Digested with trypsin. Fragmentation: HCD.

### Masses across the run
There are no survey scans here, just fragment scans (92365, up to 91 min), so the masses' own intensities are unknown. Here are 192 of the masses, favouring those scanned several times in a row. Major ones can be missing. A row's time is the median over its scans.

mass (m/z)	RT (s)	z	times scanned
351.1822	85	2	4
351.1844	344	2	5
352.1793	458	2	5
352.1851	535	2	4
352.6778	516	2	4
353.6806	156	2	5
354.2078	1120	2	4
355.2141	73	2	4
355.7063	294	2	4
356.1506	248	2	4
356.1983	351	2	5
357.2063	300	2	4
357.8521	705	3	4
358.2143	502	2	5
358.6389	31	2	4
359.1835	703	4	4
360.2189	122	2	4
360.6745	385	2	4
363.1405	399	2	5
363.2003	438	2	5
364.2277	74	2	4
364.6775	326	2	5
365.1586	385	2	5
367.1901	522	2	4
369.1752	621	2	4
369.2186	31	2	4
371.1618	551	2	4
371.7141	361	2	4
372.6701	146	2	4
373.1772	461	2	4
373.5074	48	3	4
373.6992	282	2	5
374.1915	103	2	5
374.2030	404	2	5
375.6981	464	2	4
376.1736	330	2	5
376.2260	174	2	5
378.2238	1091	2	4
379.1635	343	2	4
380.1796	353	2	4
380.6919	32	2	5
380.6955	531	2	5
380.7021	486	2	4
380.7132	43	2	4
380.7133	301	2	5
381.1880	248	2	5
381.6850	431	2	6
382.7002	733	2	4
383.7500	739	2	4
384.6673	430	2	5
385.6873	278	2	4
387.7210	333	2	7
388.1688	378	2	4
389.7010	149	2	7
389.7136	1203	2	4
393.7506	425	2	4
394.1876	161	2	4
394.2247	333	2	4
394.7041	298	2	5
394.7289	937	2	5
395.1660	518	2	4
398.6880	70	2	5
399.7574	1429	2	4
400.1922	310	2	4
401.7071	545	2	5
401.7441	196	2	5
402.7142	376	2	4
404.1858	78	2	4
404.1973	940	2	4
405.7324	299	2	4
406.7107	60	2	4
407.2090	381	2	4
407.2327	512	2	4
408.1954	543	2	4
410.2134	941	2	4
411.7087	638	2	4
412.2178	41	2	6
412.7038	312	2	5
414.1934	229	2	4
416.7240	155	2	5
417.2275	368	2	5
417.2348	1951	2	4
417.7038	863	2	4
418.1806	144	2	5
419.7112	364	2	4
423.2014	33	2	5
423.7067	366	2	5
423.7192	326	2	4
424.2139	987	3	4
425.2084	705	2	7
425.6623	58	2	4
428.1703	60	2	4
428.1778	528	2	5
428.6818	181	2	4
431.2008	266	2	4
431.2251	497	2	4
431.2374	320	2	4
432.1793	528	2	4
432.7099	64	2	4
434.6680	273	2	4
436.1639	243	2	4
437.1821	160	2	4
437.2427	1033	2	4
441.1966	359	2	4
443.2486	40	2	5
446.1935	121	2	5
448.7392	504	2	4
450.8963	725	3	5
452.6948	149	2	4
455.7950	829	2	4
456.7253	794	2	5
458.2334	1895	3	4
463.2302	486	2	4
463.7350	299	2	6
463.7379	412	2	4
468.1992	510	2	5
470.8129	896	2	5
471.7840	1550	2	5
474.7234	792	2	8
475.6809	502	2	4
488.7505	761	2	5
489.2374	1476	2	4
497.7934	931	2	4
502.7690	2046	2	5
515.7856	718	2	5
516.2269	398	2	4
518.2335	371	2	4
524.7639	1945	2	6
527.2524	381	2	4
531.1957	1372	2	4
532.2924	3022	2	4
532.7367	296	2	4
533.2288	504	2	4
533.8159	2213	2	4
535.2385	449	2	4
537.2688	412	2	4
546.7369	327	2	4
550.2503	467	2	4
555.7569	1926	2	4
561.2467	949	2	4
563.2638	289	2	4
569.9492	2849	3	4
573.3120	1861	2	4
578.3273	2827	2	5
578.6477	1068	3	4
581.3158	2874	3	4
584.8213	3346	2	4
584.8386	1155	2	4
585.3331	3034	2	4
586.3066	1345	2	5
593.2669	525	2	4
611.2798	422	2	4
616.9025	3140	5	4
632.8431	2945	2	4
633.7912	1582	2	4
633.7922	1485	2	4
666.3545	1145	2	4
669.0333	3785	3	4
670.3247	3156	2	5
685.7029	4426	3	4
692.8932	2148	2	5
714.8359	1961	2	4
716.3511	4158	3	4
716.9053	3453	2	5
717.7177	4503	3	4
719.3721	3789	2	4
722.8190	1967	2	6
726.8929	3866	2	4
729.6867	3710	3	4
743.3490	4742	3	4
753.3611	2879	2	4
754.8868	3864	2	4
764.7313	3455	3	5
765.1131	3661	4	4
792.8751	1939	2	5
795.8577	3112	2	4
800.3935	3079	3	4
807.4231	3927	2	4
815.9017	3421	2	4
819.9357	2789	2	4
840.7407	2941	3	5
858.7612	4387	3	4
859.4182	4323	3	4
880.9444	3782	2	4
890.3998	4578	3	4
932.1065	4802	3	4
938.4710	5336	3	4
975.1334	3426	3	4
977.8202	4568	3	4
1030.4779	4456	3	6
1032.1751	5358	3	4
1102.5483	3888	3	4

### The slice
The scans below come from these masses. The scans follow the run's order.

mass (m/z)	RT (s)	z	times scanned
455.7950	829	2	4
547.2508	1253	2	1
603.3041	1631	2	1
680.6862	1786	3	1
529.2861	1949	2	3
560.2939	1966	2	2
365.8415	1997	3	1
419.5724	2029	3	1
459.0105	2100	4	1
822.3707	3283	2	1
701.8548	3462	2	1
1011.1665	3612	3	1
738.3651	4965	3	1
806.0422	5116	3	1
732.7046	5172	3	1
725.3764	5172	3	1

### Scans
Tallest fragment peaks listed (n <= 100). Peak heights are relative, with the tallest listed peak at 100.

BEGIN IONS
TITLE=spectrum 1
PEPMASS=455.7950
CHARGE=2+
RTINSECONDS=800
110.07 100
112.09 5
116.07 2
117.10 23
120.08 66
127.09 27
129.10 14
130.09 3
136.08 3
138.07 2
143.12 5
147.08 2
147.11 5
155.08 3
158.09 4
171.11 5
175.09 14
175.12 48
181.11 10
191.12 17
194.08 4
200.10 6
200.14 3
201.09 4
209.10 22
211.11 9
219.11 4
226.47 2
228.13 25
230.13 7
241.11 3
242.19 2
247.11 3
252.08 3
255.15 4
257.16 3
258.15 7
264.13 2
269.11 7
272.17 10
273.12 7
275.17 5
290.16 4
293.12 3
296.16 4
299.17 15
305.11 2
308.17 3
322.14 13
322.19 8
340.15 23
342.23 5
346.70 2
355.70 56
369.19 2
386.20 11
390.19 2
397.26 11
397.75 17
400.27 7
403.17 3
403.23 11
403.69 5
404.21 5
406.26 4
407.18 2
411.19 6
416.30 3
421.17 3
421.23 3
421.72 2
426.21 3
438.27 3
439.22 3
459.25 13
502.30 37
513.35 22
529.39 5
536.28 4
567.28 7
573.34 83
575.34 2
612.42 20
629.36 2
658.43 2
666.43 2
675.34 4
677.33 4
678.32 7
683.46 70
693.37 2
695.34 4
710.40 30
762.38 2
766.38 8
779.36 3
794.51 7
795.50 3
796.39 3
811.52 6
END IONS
Matched peaks: 112.09 = immonium R-NH3 | 158.09 = y1-NH3 | 175.12 = y1 | 200.14 = a2 | 211.11 = b2-NH3 | 228.13 = b2 | 255.15 = y2-NH3 | 272.17 = y2 | 299.17 = b3 | 342.23 = y6++ | 397.75 = y7-NH3++ | 400.27 = y3 | 406.26 = y7++ | 513.35 = y4 | 612.42 = y5 | 666.43 = y6-NH3 | 683.46 = y6 | 811.52 = y7
Best match: VQAVLKPR (confidence 99%)

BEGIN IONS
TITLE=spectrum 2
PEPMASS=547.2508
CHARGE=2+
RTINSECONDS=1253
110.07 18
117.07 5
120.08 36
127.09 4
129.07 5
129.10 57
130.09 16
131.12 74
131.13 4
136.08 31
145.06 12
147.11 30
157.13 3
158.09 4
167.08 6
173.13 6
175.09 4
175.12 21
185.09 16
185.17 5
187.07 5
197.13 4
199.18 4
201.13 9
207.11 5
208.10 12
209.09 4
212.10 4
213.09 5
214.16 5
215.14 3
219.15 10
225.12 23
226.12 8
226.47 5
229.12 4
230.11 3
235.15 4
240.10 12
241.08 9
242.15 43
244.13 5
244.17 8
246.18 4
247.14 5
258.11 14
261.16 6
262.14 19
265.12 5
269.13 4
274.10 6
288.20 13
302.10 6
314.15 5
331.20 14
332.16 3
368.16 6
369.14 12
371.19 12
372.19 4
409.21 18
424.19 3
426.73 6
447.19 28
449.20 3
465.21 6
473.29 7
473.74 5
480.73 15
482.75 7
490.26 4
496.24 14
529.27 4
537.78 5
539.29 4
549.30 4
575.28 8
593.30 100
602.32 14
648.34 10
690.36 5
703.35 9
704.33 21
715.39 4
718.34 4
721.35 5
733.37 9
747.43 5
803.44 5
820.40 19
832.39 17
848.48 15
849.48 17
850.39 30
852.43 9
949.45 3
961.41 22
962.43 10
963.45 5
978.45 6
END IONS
Matched peaks: 117.07 = a2 | 145.06 = b2 | 158.09 = y1-NH3 | 175.12 = y1 | 274.10 = b3 | 288.20 = y2 | 473.29 = y4 | 602.32 = y5 | 733.37 = y6 | 820.40 = y7 | 949.45 = y8
Best match: SGESMENALR (confidence 90%)
Looks chimeric with: LQEQPSFDK, 2+, precursor 546.27. Ions: 147.11 = y1 | 242.15 = b2 | 262.14 = y2 | 371.19 = b3 | 409.21 = y3 | 496.24 = y4 | 593.30 = y5 | 721.35 = y6 | 978.45 = y8

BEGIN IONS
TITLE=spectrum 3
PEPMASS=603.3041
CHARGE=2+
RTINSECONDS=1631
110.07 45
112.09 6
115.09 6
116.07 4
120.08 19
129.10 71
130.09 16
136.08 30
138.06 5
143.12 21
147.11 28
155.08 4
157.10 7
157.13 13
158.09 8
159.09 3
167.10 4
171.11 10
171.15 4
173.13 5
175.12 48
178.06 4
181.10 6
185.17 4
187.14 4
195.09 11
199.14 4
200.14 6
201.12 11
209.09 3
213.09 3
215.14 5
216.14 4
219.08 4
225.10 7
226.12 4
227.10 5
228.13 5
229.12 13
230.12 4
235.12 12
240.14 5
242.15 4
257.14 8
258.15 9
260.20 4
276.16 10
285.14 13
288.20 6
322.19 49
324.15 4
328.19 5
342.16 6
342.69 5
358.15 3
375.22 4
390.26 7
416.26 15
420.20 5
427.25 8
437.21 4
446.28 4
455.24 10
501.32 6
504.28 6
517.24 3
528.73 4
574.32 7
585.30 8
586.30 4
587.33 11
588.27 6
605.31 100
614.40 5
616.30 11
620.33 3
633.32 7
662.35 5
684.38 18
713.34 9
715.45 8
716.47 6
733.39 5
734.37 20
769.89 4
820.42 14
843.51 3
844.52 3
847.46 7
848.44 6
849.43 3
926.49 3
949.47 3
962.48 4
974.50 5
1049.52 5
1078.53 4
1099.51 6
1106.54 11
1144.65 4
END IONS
Matched peaks: 112.09 = immonium R-NH3 | 129.10 = a2 | 157.10 = b2 | 158.09 = y1-NH3 | 175.12 = y1 | 216.14 = a3 | 226.12 = b3-H2O | 288.20 = y2 | 504.28 = y4 | 616.30 = y5-NH3 | 633.32 = y5 | 734.37 = y6 | 847.46 = y7 | 962.48 = y8 | 1049.52 = y9 | 1106.54 = y10
Best match: VGSDLTESEIR (confidence 99%)

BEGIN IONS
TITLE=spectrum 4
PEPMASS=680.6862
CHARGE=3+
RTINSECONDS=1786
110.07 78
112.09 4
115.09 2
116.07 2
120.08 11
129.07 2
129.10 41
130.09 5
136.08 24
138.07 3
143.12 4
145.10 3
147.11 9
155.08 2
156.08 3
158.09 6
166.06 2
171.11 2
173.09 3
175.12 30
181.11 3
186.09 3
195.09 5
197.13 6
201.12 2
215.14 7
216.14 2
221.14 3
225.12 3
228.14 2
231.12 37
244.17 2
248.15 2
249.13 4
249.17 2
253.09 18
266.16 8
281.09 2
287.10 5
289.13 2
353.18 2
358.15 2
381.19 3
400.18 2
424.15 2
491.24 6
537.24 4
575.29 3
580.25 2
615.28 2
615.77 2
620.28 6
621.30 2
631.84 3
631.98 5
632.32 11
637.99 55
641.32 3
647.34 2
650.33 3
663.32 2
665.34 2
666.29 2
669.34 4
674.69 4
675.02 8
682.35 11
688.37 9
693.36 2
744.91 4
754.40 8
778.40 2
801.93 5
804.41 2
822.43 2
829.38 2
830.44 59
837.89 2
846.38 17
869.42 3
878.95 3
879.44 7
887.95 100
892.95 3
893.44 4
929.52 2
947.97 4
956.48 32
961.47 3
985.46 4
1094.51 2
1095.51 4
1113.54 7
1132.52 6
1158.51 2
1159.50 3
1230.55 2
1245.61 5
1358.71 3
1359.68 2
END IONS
Matched peaks: 110.07 = immonium H | 112.09 = immonium R-NH3 | 120.08 = immonium F | 158.09 = y1-NH3 | 175.12 = y1 | 186.09 = NA internal | 228.14 = NI internal | 248.15 = b2-H2O | 249.13 = b2-NH3 | 253.09 = HD internal | 266.16 = b2 | 287.10 = DGN internal | 289.13 = y2-NH3 | 381.19 = b3 | 491.24 = y4 | 620.28 = y5 | 637.99 = y16+++ | 665.34 = b6 | 674.69 = p-H2O+++ | 675.02 = p-NH3+++ | 688.37 = y11++ | 744.91 = y12++ | 801.93 = y13++ | 830.44 = y14++ | 846.38 = y7 | 878.95 = y15-H2O++ | 879.44 = y15-NH3++ | 887.95 = y15++ | 947.97 = y16-NH3++ | 956.48 = y16++ | 985.46 = y8-NH3 | 1132.52 = y9-NH3 | 1245.61 = y10-NH3
Best match: KHDGNILLFRPEENAMR (confidence 99%)

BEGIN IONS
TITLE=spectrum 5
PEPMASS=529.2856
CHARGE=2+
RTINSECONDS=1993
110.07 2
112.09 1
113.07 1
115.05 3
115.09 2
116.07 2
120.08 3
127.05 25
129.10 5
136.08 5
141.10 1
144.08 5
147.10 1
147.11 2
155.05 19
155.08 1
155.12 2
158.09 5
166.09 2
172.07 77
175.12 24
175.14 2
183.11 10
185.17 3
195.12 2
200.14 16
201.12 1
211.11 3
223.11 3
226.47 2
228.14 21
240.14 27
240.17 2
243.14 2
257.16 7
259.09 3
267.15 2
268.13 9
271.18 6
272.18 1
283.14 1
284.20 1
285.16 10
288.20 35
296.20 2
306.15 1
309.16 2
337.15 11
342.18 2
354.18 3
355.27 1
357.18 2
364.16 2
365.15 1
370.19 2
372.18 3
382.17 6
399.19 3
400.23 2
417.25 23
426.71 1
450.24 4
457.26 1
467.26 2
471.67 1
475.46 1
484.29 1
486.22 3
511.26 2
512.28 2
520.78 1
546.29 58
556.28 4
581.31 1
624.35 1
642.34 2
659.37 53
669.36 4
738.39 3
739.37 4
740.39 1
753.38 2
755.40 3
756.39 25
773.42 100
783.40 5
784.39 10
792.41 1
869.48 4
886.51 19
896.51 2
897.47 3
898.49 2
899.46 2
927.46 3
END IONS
Matched peaks: 112.09 = immonium R-NH3 | 144.08 = a2 | 155.05 = b2-NH3 | 158.09 = y1-NH3 | 172.07 = b2 | 175.12 = y1 | 200.14 = NI-CO internal | 228.14 = NI internal | 243.14 = IE internal | 257.16 = a3 | 259.09 = EE internal | 267.15 = b3-H2O | 268.13 = b3-NH3 | 271.18 = y2-NH3 | 285.16 = b3 | 288.20 = y2 | 342.18 = NIN internal | 357.18 = NIE internal | 372.18 = IEE internal | 417.25 = y3 | 486.22 = NIEE internal | 520.78 = p-NH3++ | 546.29 = y4 | 642.34 = y5-NH3 | 659.37 = y5 | 755.40 = y6-H2O | 756.39 = y6-NH3 | 773.42 = y6 | 869.48 = y7-NH3 | 886.51 = y7
Best match: GNINIEELR (confidence 99%)

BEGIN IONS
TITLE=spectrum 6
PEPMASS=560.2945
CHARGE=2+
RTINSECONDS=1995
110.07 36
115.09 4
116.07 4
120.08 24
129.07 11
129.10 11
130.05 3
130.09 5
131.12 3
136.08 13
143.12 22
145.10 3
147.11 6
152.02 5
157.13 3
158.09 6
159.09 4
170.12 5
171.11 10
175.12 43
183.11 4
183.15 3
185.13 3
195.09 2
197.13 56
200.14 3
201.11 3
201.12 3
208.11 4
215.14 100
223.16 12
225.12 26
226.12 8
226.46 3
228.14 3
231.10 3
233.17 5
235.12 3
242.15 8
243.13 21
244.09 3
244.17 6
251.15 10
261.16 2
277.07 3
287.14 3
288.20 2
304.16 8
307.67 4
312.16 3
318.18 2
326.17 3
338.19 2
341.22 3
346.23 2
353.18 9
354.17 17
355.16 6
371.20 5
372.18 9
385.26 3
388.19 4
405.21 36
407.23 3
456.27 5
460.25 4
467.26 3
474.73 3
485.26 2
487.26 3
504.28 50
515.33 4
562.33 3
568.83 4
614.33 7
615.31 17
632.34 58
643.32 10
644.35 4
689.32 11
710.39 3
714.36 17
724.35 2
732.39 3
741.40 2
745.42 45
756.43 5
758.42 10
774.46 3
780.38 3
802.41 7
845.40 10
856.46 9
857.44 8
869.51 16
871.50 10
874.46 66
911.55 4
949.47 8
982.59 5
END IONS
Matched peaks: 120.08 = immonium F | 143.12 = a2 | 158.09 = y1-NH3 | 171.11 = b2 | 175.12 = y1 | 318.18 = b3 | 460.25 = y4 | 689.32 = y6 | 802.41 = y7 | 949.47 = y8
Best match: AVFLNDEGVR (confidence 35%)

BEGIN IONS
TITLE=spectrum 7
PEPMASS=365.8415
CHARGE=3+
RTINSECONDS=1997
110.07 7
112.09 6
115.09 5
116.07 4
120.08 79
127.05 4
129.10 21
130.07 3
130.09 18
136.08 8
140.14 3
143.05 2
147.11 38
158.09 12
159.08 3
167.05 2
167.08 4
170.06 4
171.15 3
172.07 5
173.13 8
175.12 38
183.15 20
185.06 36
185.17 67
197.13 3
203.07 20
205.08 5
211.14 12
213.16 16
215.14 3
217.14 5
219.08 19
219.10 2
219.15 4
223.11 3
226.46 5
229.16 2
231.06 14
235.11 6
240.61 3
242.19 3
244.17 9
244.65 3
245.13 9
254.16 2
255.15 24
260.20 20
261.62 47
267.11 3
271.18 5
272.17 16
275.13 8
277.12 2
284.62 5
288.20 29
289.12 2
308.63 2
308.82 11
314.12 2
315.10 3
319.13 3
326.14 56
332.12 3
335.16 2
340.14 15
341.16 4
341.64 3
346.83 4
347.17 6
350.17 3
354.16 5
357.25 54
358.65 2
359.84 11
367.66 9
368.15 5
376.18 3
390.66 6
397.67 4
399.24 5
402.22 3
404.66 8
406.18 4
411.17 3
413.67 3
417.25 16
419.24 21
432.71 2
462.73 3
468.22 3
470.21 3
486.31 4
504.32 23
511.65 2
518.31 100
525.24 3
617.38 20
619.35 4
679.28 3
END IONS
Matched peaks: 112.09 = immonium R-NH3 | 158.09 = y1-NH3 | 172.07 = b2 | 175.12 = y1 | 271.18 = y2-NH3 | 288.20 = y2 | 308.82 = y7+++ | 346.83 = y8+++ | 359.84 = p-H2O+++ | 397.67 = y6-NH3++ | 399.24 = y3-H2O | 406.18 = y6++ | 417.25 = y3 | 462.73 = y7++ | 679.28 = b6
Best match: GNINIEELR + a calcium ion in place of two protons (+37.947 Da) (site open) (confidence 40%)

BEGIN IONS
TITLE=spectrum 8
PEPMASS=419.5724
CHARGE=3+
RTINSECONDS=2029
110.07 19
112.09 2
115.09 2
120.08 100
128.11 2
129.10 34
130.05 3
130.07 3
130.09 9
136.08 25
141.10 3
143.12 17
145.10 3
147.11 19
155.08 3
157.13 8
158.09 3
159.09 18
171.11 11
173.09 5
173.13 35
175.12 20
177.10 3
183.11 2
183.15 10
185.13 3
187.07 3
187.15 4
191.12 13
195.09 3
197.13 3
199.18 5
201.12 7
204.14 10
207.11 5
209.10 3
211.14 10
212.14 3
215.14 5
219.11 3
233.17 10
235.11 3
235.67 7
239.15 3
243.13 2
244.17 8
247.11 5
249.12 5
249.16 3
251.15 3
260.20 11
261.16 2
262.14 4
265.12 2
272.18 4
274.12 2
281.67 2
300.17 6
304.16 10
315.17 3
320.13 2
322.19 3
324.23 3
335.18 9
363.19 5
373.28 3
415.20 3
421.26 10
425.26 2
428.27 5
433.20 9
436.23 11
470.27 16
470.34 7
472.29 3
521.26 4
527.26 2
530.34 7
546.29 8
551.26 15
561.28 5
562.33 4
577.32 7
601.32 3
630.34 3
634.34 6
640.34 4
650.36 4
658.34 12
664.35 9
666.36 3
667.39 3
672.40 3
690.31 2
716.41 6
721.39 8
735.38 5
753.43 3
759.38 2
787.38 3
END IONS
Matched peaks: 112.09 = immonium R-NH3 | 129.10 = y1-H2O | 130.09 = y1-NH3 | 147.11 = y1 | 187.15 = y3++ | 235.67 = y4++ | 239.15 = b2-NH3 | 260.20 = y2 | 373.28 = y3 | 470.27 = b4 | 470.34 = y4 | 601.32 = b5 | 630.34 = a6 | 658.34 = b6 | 759.38 = a7 | 787.38 = b7
Best match: VRVDMGEPILK (confidence 90%)

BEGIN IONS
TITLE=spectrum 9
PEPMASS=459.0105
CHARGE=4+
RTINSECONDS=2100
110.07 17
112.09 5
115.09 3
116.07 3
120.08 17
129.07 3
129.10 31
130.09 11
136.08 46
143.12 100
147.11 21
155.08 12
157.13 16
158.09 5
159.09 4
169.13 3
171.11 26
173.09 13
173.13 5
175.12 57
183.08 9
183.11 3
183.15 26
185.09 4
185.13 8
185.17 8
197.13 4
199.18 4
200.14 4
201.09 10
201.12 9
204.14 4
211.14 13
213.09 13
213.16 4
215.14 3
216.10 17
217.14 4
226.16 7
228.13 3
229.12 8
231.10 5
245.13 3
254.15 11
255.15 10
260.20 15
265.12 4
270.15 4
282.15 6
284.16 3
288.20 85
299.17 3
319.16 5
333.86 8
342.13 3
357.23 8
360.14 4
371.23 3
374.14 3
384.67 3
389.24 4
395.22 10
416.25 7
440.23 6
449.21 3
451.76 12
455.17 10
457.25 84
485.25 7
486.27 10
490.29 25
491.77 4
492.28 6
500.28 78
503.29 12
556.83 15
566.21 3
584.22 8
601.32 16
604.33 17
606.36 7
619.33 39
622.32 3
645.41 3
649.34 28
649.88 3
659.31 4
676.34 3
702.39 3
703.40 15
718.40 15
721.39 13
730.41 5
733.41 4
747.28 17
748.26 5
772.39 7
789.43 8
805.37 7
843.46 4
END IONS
Matched peaks: 112.09 = immonium R-NH3 | 158.09 = y1-NH3 | 175.12 = y1 | 226.16 = b2 | 284.16 = PSV internal | 333.86 = y8+++ | 395.22 = y6++ | 451.76 = y7++ | 491.77 = y8-NH3++ | 500.28 = y8++ | 556.83 = y9++ | 606.36 = y10++ | 622.32 = b6 | 649.88 = y11++ | 676.34 = y5 | 721.39 = b7 | 772.39 = y6-NH3 | 789.43 = y6
Best match: PKPDPSVLPIIEESRR (confidence 99%)

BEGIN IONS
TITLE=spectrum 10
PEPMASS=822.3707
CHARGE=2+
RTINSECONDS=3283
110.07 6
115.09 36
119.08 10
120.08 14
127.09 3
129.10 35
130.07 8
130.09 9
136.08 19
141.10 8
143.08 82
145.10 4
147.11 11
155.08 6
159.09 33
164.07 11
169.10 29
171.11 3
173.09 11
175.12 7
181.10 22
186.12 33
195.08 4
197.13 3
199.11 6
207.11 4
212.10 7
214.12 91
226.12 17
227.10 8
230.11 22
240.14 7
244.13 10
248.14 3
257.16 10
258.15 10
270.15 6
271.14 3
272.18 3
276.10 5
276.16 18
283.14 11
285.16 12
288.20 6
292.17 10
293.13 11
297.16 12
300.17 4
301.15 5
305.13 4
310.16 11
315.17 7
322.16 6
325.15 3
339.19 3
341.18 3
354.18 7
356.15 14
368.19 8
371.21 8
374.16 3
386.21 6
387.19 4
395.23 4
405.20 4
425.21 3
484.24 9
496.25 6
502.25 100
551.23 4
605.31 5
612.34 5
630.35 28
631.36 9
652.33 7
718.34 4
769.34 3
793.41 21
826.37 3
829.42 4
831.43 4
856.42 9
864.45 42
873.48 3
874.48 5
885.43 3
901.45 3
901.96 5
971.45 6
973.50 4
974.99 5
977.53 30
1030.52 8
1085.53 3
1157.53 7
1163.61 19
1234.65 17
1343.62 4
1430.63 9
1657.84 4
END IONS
Matched peaks: 120.08 = immonium F | 129.10 = y1-H2O | 130.09 = y1-NH3 | 147.11 = y1 | 159.09 = immonium W | 186.12 = a2 | 214.12 = b2 | 226.12 = VSG-H2O internal | 244.13 = VSG internal | 283.14 = b3-H2O | 301.15 = b3 | 395.23 = y3 | 652.33 = y6 | 856.42 = y8 | 971.45 = y9 | 1157.53 = y10 | 1430.63 = y13
Best match: NVSGEWDGFGAEFTK (confidence 99%)

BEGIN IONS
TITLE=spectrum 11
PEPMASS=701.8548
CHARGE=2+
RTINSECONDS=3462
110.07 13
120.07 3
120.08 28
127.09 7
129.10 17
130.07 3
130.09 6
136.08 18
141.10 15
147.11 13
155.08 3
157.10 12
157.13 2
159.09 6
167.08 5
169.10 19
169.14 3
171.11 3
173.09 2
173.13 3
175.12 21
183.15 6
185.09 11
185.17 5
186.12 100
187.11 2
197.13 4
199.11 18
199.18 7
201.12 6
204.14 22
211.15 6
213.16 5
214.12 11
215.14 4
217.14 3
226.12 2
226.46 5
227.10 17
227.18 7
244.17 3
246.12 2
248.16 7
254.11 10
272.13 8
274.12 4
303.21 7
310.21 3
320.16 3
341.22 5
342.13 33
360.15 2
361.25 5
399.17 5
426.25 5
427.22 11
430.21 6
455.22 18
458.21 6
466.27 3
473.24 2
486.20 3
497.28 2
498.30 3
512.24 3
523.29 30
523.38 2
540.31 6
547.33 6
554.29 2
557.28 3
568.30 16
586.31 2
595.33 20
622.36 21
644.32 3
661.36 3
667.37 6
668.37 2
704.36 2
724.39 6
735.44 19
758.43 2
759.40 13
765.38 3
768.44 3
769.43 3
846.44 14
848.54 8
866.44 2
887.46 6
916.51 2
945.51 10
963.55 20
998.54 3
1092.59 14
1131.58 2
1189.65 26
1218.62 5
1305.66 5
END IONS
Matched peaks: 129.10 = y1-H2O | 130.09 = y1-NH3 | 147.11 = y1 | 157.10 = a2 | 159.09 = immonium W | 167.08 = b2-H2O | 185.09 = b2 | 248.16 = y2 | 254.11 = b3-H2O | 272.13 = b3 | 361.25 = y3 | 430.21 = a4 | 458.21 = b4 | 547.33 = y4 | 557.28 = b5 | 759.40 = y6 | 846.44 = y7 | 945.51 = y8 | 1218.62 = y10 | 1305.66 = y11
Best match: PSSWVSPDWLTK (confidence 99%)

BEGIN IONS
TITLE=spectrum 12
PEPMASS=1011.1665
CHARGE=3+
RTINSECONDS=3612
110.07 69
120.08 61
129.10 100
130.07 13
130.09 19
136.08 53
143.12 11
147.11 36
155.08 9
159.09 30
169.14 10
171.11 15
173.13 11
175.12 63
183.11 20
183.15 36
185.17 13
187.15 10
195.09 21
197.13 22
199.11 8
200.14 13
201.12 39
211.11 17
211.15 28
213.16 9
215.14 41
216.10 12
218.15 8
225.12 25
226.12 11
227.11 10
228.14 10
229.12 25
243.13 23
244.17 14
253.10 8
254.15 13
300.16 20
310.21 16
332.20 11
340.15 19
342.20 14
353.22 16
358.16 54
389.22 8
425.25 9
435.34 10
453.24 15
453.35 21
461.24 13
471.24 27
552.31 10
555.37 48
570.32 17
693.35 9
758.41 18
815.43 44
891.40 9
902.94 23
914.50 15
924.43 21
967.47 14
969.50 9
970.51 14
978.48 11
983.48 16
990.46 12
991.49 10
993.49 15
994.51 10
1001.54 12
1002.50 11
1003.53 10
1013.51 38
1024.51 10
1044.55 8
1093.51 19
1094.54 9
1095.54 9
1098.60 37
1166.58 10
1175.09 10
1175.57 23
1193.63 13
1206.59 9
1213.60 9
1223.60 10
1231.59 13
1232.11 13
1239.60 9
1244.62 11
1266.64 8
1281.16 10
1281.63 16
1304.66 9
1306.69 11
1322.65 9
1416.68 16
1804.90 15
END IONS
Matched peaks: 129.10 = y1-H2O | 130.09 = y1-NH3 | 136.08 = immonium Y | 147.11 = y1 | 159.09 = immonium W | 200.14 = y2-H2O | 201.12 = a2 | 211.11 = b2-H2O | 218.15 = y2 | 229.12 = b2 | 254.15 = VGP internal | 340.15 = b3-H2O | 342.20 = VEI internal | 358.16 = b3 | 453.24 = b4-H2O | 461.24 = y4 | 471.24 = b4 | 552.31 = b5-H2O | 570.32 = b5 | 758.41 = y7 | 815.43 = y8 | 902.94 = y17++ | 914.50 = y9 | 1231.59 = y23++ | 1244.62 = y12 | 1306.69 = b12-H2O | 1416.68 = y14 | 1804.90 = y17
Best match: EVEIVIAETGWPYKGDSNEVGPSIENAK (confidence 90%)

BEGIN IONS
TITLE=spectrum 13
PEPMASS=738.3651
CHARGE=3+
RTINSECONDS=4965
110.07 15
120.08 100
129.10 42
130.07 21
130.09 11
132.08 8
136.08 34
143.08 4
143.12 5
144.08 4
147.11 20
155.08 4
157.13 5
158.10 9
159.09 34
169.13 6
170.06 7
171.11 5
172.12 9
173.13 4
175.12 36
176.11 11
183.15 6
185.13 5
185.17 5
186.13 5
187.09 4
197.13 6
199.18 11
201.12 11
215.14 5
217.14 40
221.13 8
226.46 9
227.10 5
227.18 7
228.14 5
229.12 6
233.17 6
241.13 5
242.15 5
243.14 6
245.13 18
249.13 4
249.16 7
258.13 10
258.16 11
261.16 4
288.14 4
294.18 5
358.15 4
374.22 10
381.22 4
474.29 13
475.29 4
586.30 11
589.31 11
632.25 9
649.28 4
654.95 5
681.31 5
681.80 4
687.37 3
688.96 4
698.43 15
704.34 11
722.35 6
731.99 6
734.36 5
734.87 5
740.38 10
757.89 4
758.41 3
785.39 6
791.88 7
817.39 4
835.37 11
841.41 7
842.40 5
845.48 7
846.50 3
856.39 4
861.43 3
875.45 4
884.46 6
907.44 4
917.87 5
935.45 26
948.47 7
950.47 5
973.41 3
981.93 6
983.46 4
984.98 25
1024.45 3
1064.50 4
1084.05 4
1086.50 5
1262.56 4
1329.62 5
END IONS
Matched peaks: 120.08 = immonium F | 158.10 = y1-NH3 | 175.12 = y1 | 217.14 = a2 | 245.13 = b2 | 288.14 = VGM internal | 374.22 = y3 | 586.30 = y5 | 734.36 = y13++ | 785.39 = y7 | 791.88 = y14++ | 841.41 = y15++ | 884.46 = y8 | 935.45 = y17++ | 984.98 = y18++ | 1329.62 = b12
Best match: MLVGMVDVIFSDVAQPDQAR and a sodium ion in place of a proton (+21.982 Da), position not fixed by the fragments (confidence 90%)

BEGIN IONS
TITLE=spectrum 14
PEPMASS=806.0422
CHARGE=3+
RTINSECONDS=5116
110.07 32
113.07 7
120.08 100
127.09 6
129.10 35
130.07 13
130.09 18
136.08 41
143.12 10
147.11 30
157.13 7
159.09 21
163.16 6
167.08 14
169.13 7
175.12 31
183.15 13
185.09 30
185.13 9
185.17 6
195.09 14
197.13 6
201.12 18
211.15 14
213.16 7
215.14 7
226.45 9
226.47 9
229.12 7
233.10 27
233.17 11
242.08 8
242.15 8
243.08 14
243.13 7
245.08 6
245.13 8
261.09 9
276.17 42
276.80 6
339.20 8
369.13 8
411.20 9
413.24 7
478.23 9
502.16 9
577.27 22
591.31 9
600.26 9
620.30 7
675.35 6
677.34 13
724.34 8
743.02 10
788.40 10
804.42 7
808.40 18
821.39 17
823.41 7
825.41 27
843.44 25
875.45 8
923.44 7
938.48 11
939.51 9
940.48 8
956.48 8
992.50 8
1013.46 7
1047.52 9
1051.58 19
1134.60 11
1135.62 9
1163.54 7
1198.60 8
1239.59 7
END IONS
Matched peaks: 110.07 = immonium H | 120.08 = immonium F | 175.12 = y1 | 233.10 = a2 | 243.08 = b2-H2O | 261.09 = b2 | 276.17 = y2 | 478.23 = y4 | 502.16 = b5-H2O | 591.31 = y5 | 825.41 = y7 | 875.45 = y15++ | 940.48 = y16-NH3++ | 992.50 = y17++ | 1051.58 = y9
Best match: EMGDSFVSVEHM(ox)LLSFLSDTR (confidence 99%)

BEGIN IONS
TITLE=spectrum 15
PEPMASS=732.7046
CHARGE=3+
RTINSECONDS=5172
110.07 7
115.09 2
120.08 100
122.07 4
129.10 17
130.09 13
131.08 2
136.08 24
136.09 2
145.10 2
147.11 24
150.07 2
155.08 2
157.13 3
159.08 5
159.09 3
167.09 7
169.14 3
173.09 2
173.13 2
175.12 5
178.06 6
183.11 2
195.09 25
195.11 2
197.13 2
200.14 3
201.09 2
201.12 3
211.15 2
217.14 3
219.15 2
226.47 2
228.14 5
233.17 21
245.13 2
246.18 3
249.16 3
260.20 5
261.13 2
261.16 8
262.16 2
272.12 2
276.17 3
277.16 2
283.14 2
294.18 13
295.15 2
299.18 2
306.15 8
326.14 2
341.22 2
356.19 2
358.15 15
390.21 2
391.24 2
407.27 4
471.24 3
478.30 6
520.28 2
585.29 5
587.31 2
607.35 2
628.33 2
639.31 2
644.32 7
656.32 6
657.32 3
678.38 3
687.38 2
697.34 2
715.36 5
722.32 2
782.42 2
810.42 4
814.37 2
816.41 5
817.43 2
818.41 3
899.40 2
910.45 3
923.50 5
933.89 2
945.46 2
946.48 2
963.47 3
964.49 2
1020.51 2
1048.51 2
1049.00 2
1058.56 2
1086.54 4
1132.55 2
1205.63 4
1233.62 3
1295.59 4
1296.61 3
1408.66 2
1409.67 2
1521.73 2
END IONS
Matched peaks: no ion series assigned
Best match: unknown

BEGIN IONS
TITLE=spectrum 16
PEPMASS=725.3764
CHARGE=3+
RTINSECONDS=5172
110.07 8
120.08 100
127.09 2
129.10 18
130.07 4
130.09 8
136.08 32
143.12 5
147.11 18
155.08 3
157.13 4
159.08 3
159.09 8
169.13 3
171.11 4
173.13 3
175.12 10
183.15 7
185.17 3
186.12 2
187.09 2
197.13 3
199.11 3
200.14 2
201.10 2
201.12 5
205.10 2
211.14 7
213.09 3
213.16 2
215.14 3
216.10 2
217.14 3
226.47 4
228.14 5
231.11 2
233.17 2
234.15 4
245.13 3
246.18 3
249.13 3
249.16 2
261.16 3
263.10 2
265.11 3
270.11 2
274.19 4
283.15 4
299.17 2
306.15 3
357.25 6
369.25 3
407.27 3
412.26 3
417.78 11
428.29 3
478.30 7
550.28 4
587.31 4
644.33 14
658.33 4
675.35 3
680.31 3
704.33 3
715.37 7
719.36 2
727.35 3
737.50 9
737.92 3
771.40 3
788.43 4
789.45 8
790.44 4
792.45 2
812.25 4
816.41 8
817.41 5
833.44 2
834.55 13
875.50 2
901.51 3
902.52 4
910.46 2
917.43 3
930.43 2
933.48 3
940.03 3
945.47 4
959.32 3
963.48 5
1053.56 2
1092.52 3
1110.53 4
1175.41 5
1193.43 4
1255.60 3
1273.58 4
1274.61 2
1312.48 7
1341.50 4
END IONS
Matched peaks: 120.08 = immonium F | 127.09 = GP-CO internal | 129.10 = y1-H2O | 130.09 = y1-NH3 | 136.08 = immonium Y | 147.11 = y1 | 155.08 = GP internal | 159.08 = b2 | 200.14 = IN-CO internal | 213.09 = PD internal | 228.14 = IN internal | 231.11 = FT-H2O internal | 246.18 = y2 | 249.13 = FT internal | 270.11 = GPD internal | 299.17 = AIN internal | 306.15 = b3 | 412.26 = AINL internal | 587.31 = y5 | 644.33 = y6 | 658.33 = b7-NH3 | 675.35 = b7 | 715.37 = y7 | 719.36 = p-H2O+++ | 771.40 = b8-NH3 | 788.43 = b8 | 816.41 = y8 | 901.51 = b9 | 945.47 = y9-H2O | 963.48 = y9 | 1092.52 = y10-H2O | 1255.60 = y11-H2O
Best match: TGFAAINLIYFFTAGPDEVK (confidence 99%)

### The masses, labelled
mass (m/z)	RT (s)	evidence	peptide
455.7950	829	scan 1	VQAVLKPR
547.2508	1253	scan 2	SGESMENALR
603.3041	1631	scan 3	VGSDLTESEIR
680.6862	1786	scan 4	KHDGNILLFRPEENAMR
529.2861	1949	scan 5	GNINIEELR
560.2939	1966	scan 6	AVFLNDEGVR (only a guess)
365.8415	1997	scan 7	GNINIEELR with a calcium ion in place of two protons (+37.947 Da) (unlocalised) (only a guess)
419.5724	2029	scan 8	VRVDMGEPILK
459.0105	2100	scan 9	PKPDPSVLPIIEESRR
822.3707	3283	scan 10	NVSGEWDGFGAEFTK
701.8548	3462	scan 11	PSSWVSPDWLTK
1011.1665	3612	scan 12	EVEIVIAETGWPYKGDSNEVGPSIENAK
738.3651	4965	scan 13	MLVGMVDVIFSDVAQPDQAR with a sodium ion in place of a proton (+21.982 Da); the site is not settled
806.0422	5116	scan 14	EMGDSFVSVEHM(ox)LLSFLSDTR
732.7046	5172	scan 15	unlabelled
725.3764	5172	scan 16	TGFAAINLIYFFTAGPDEVK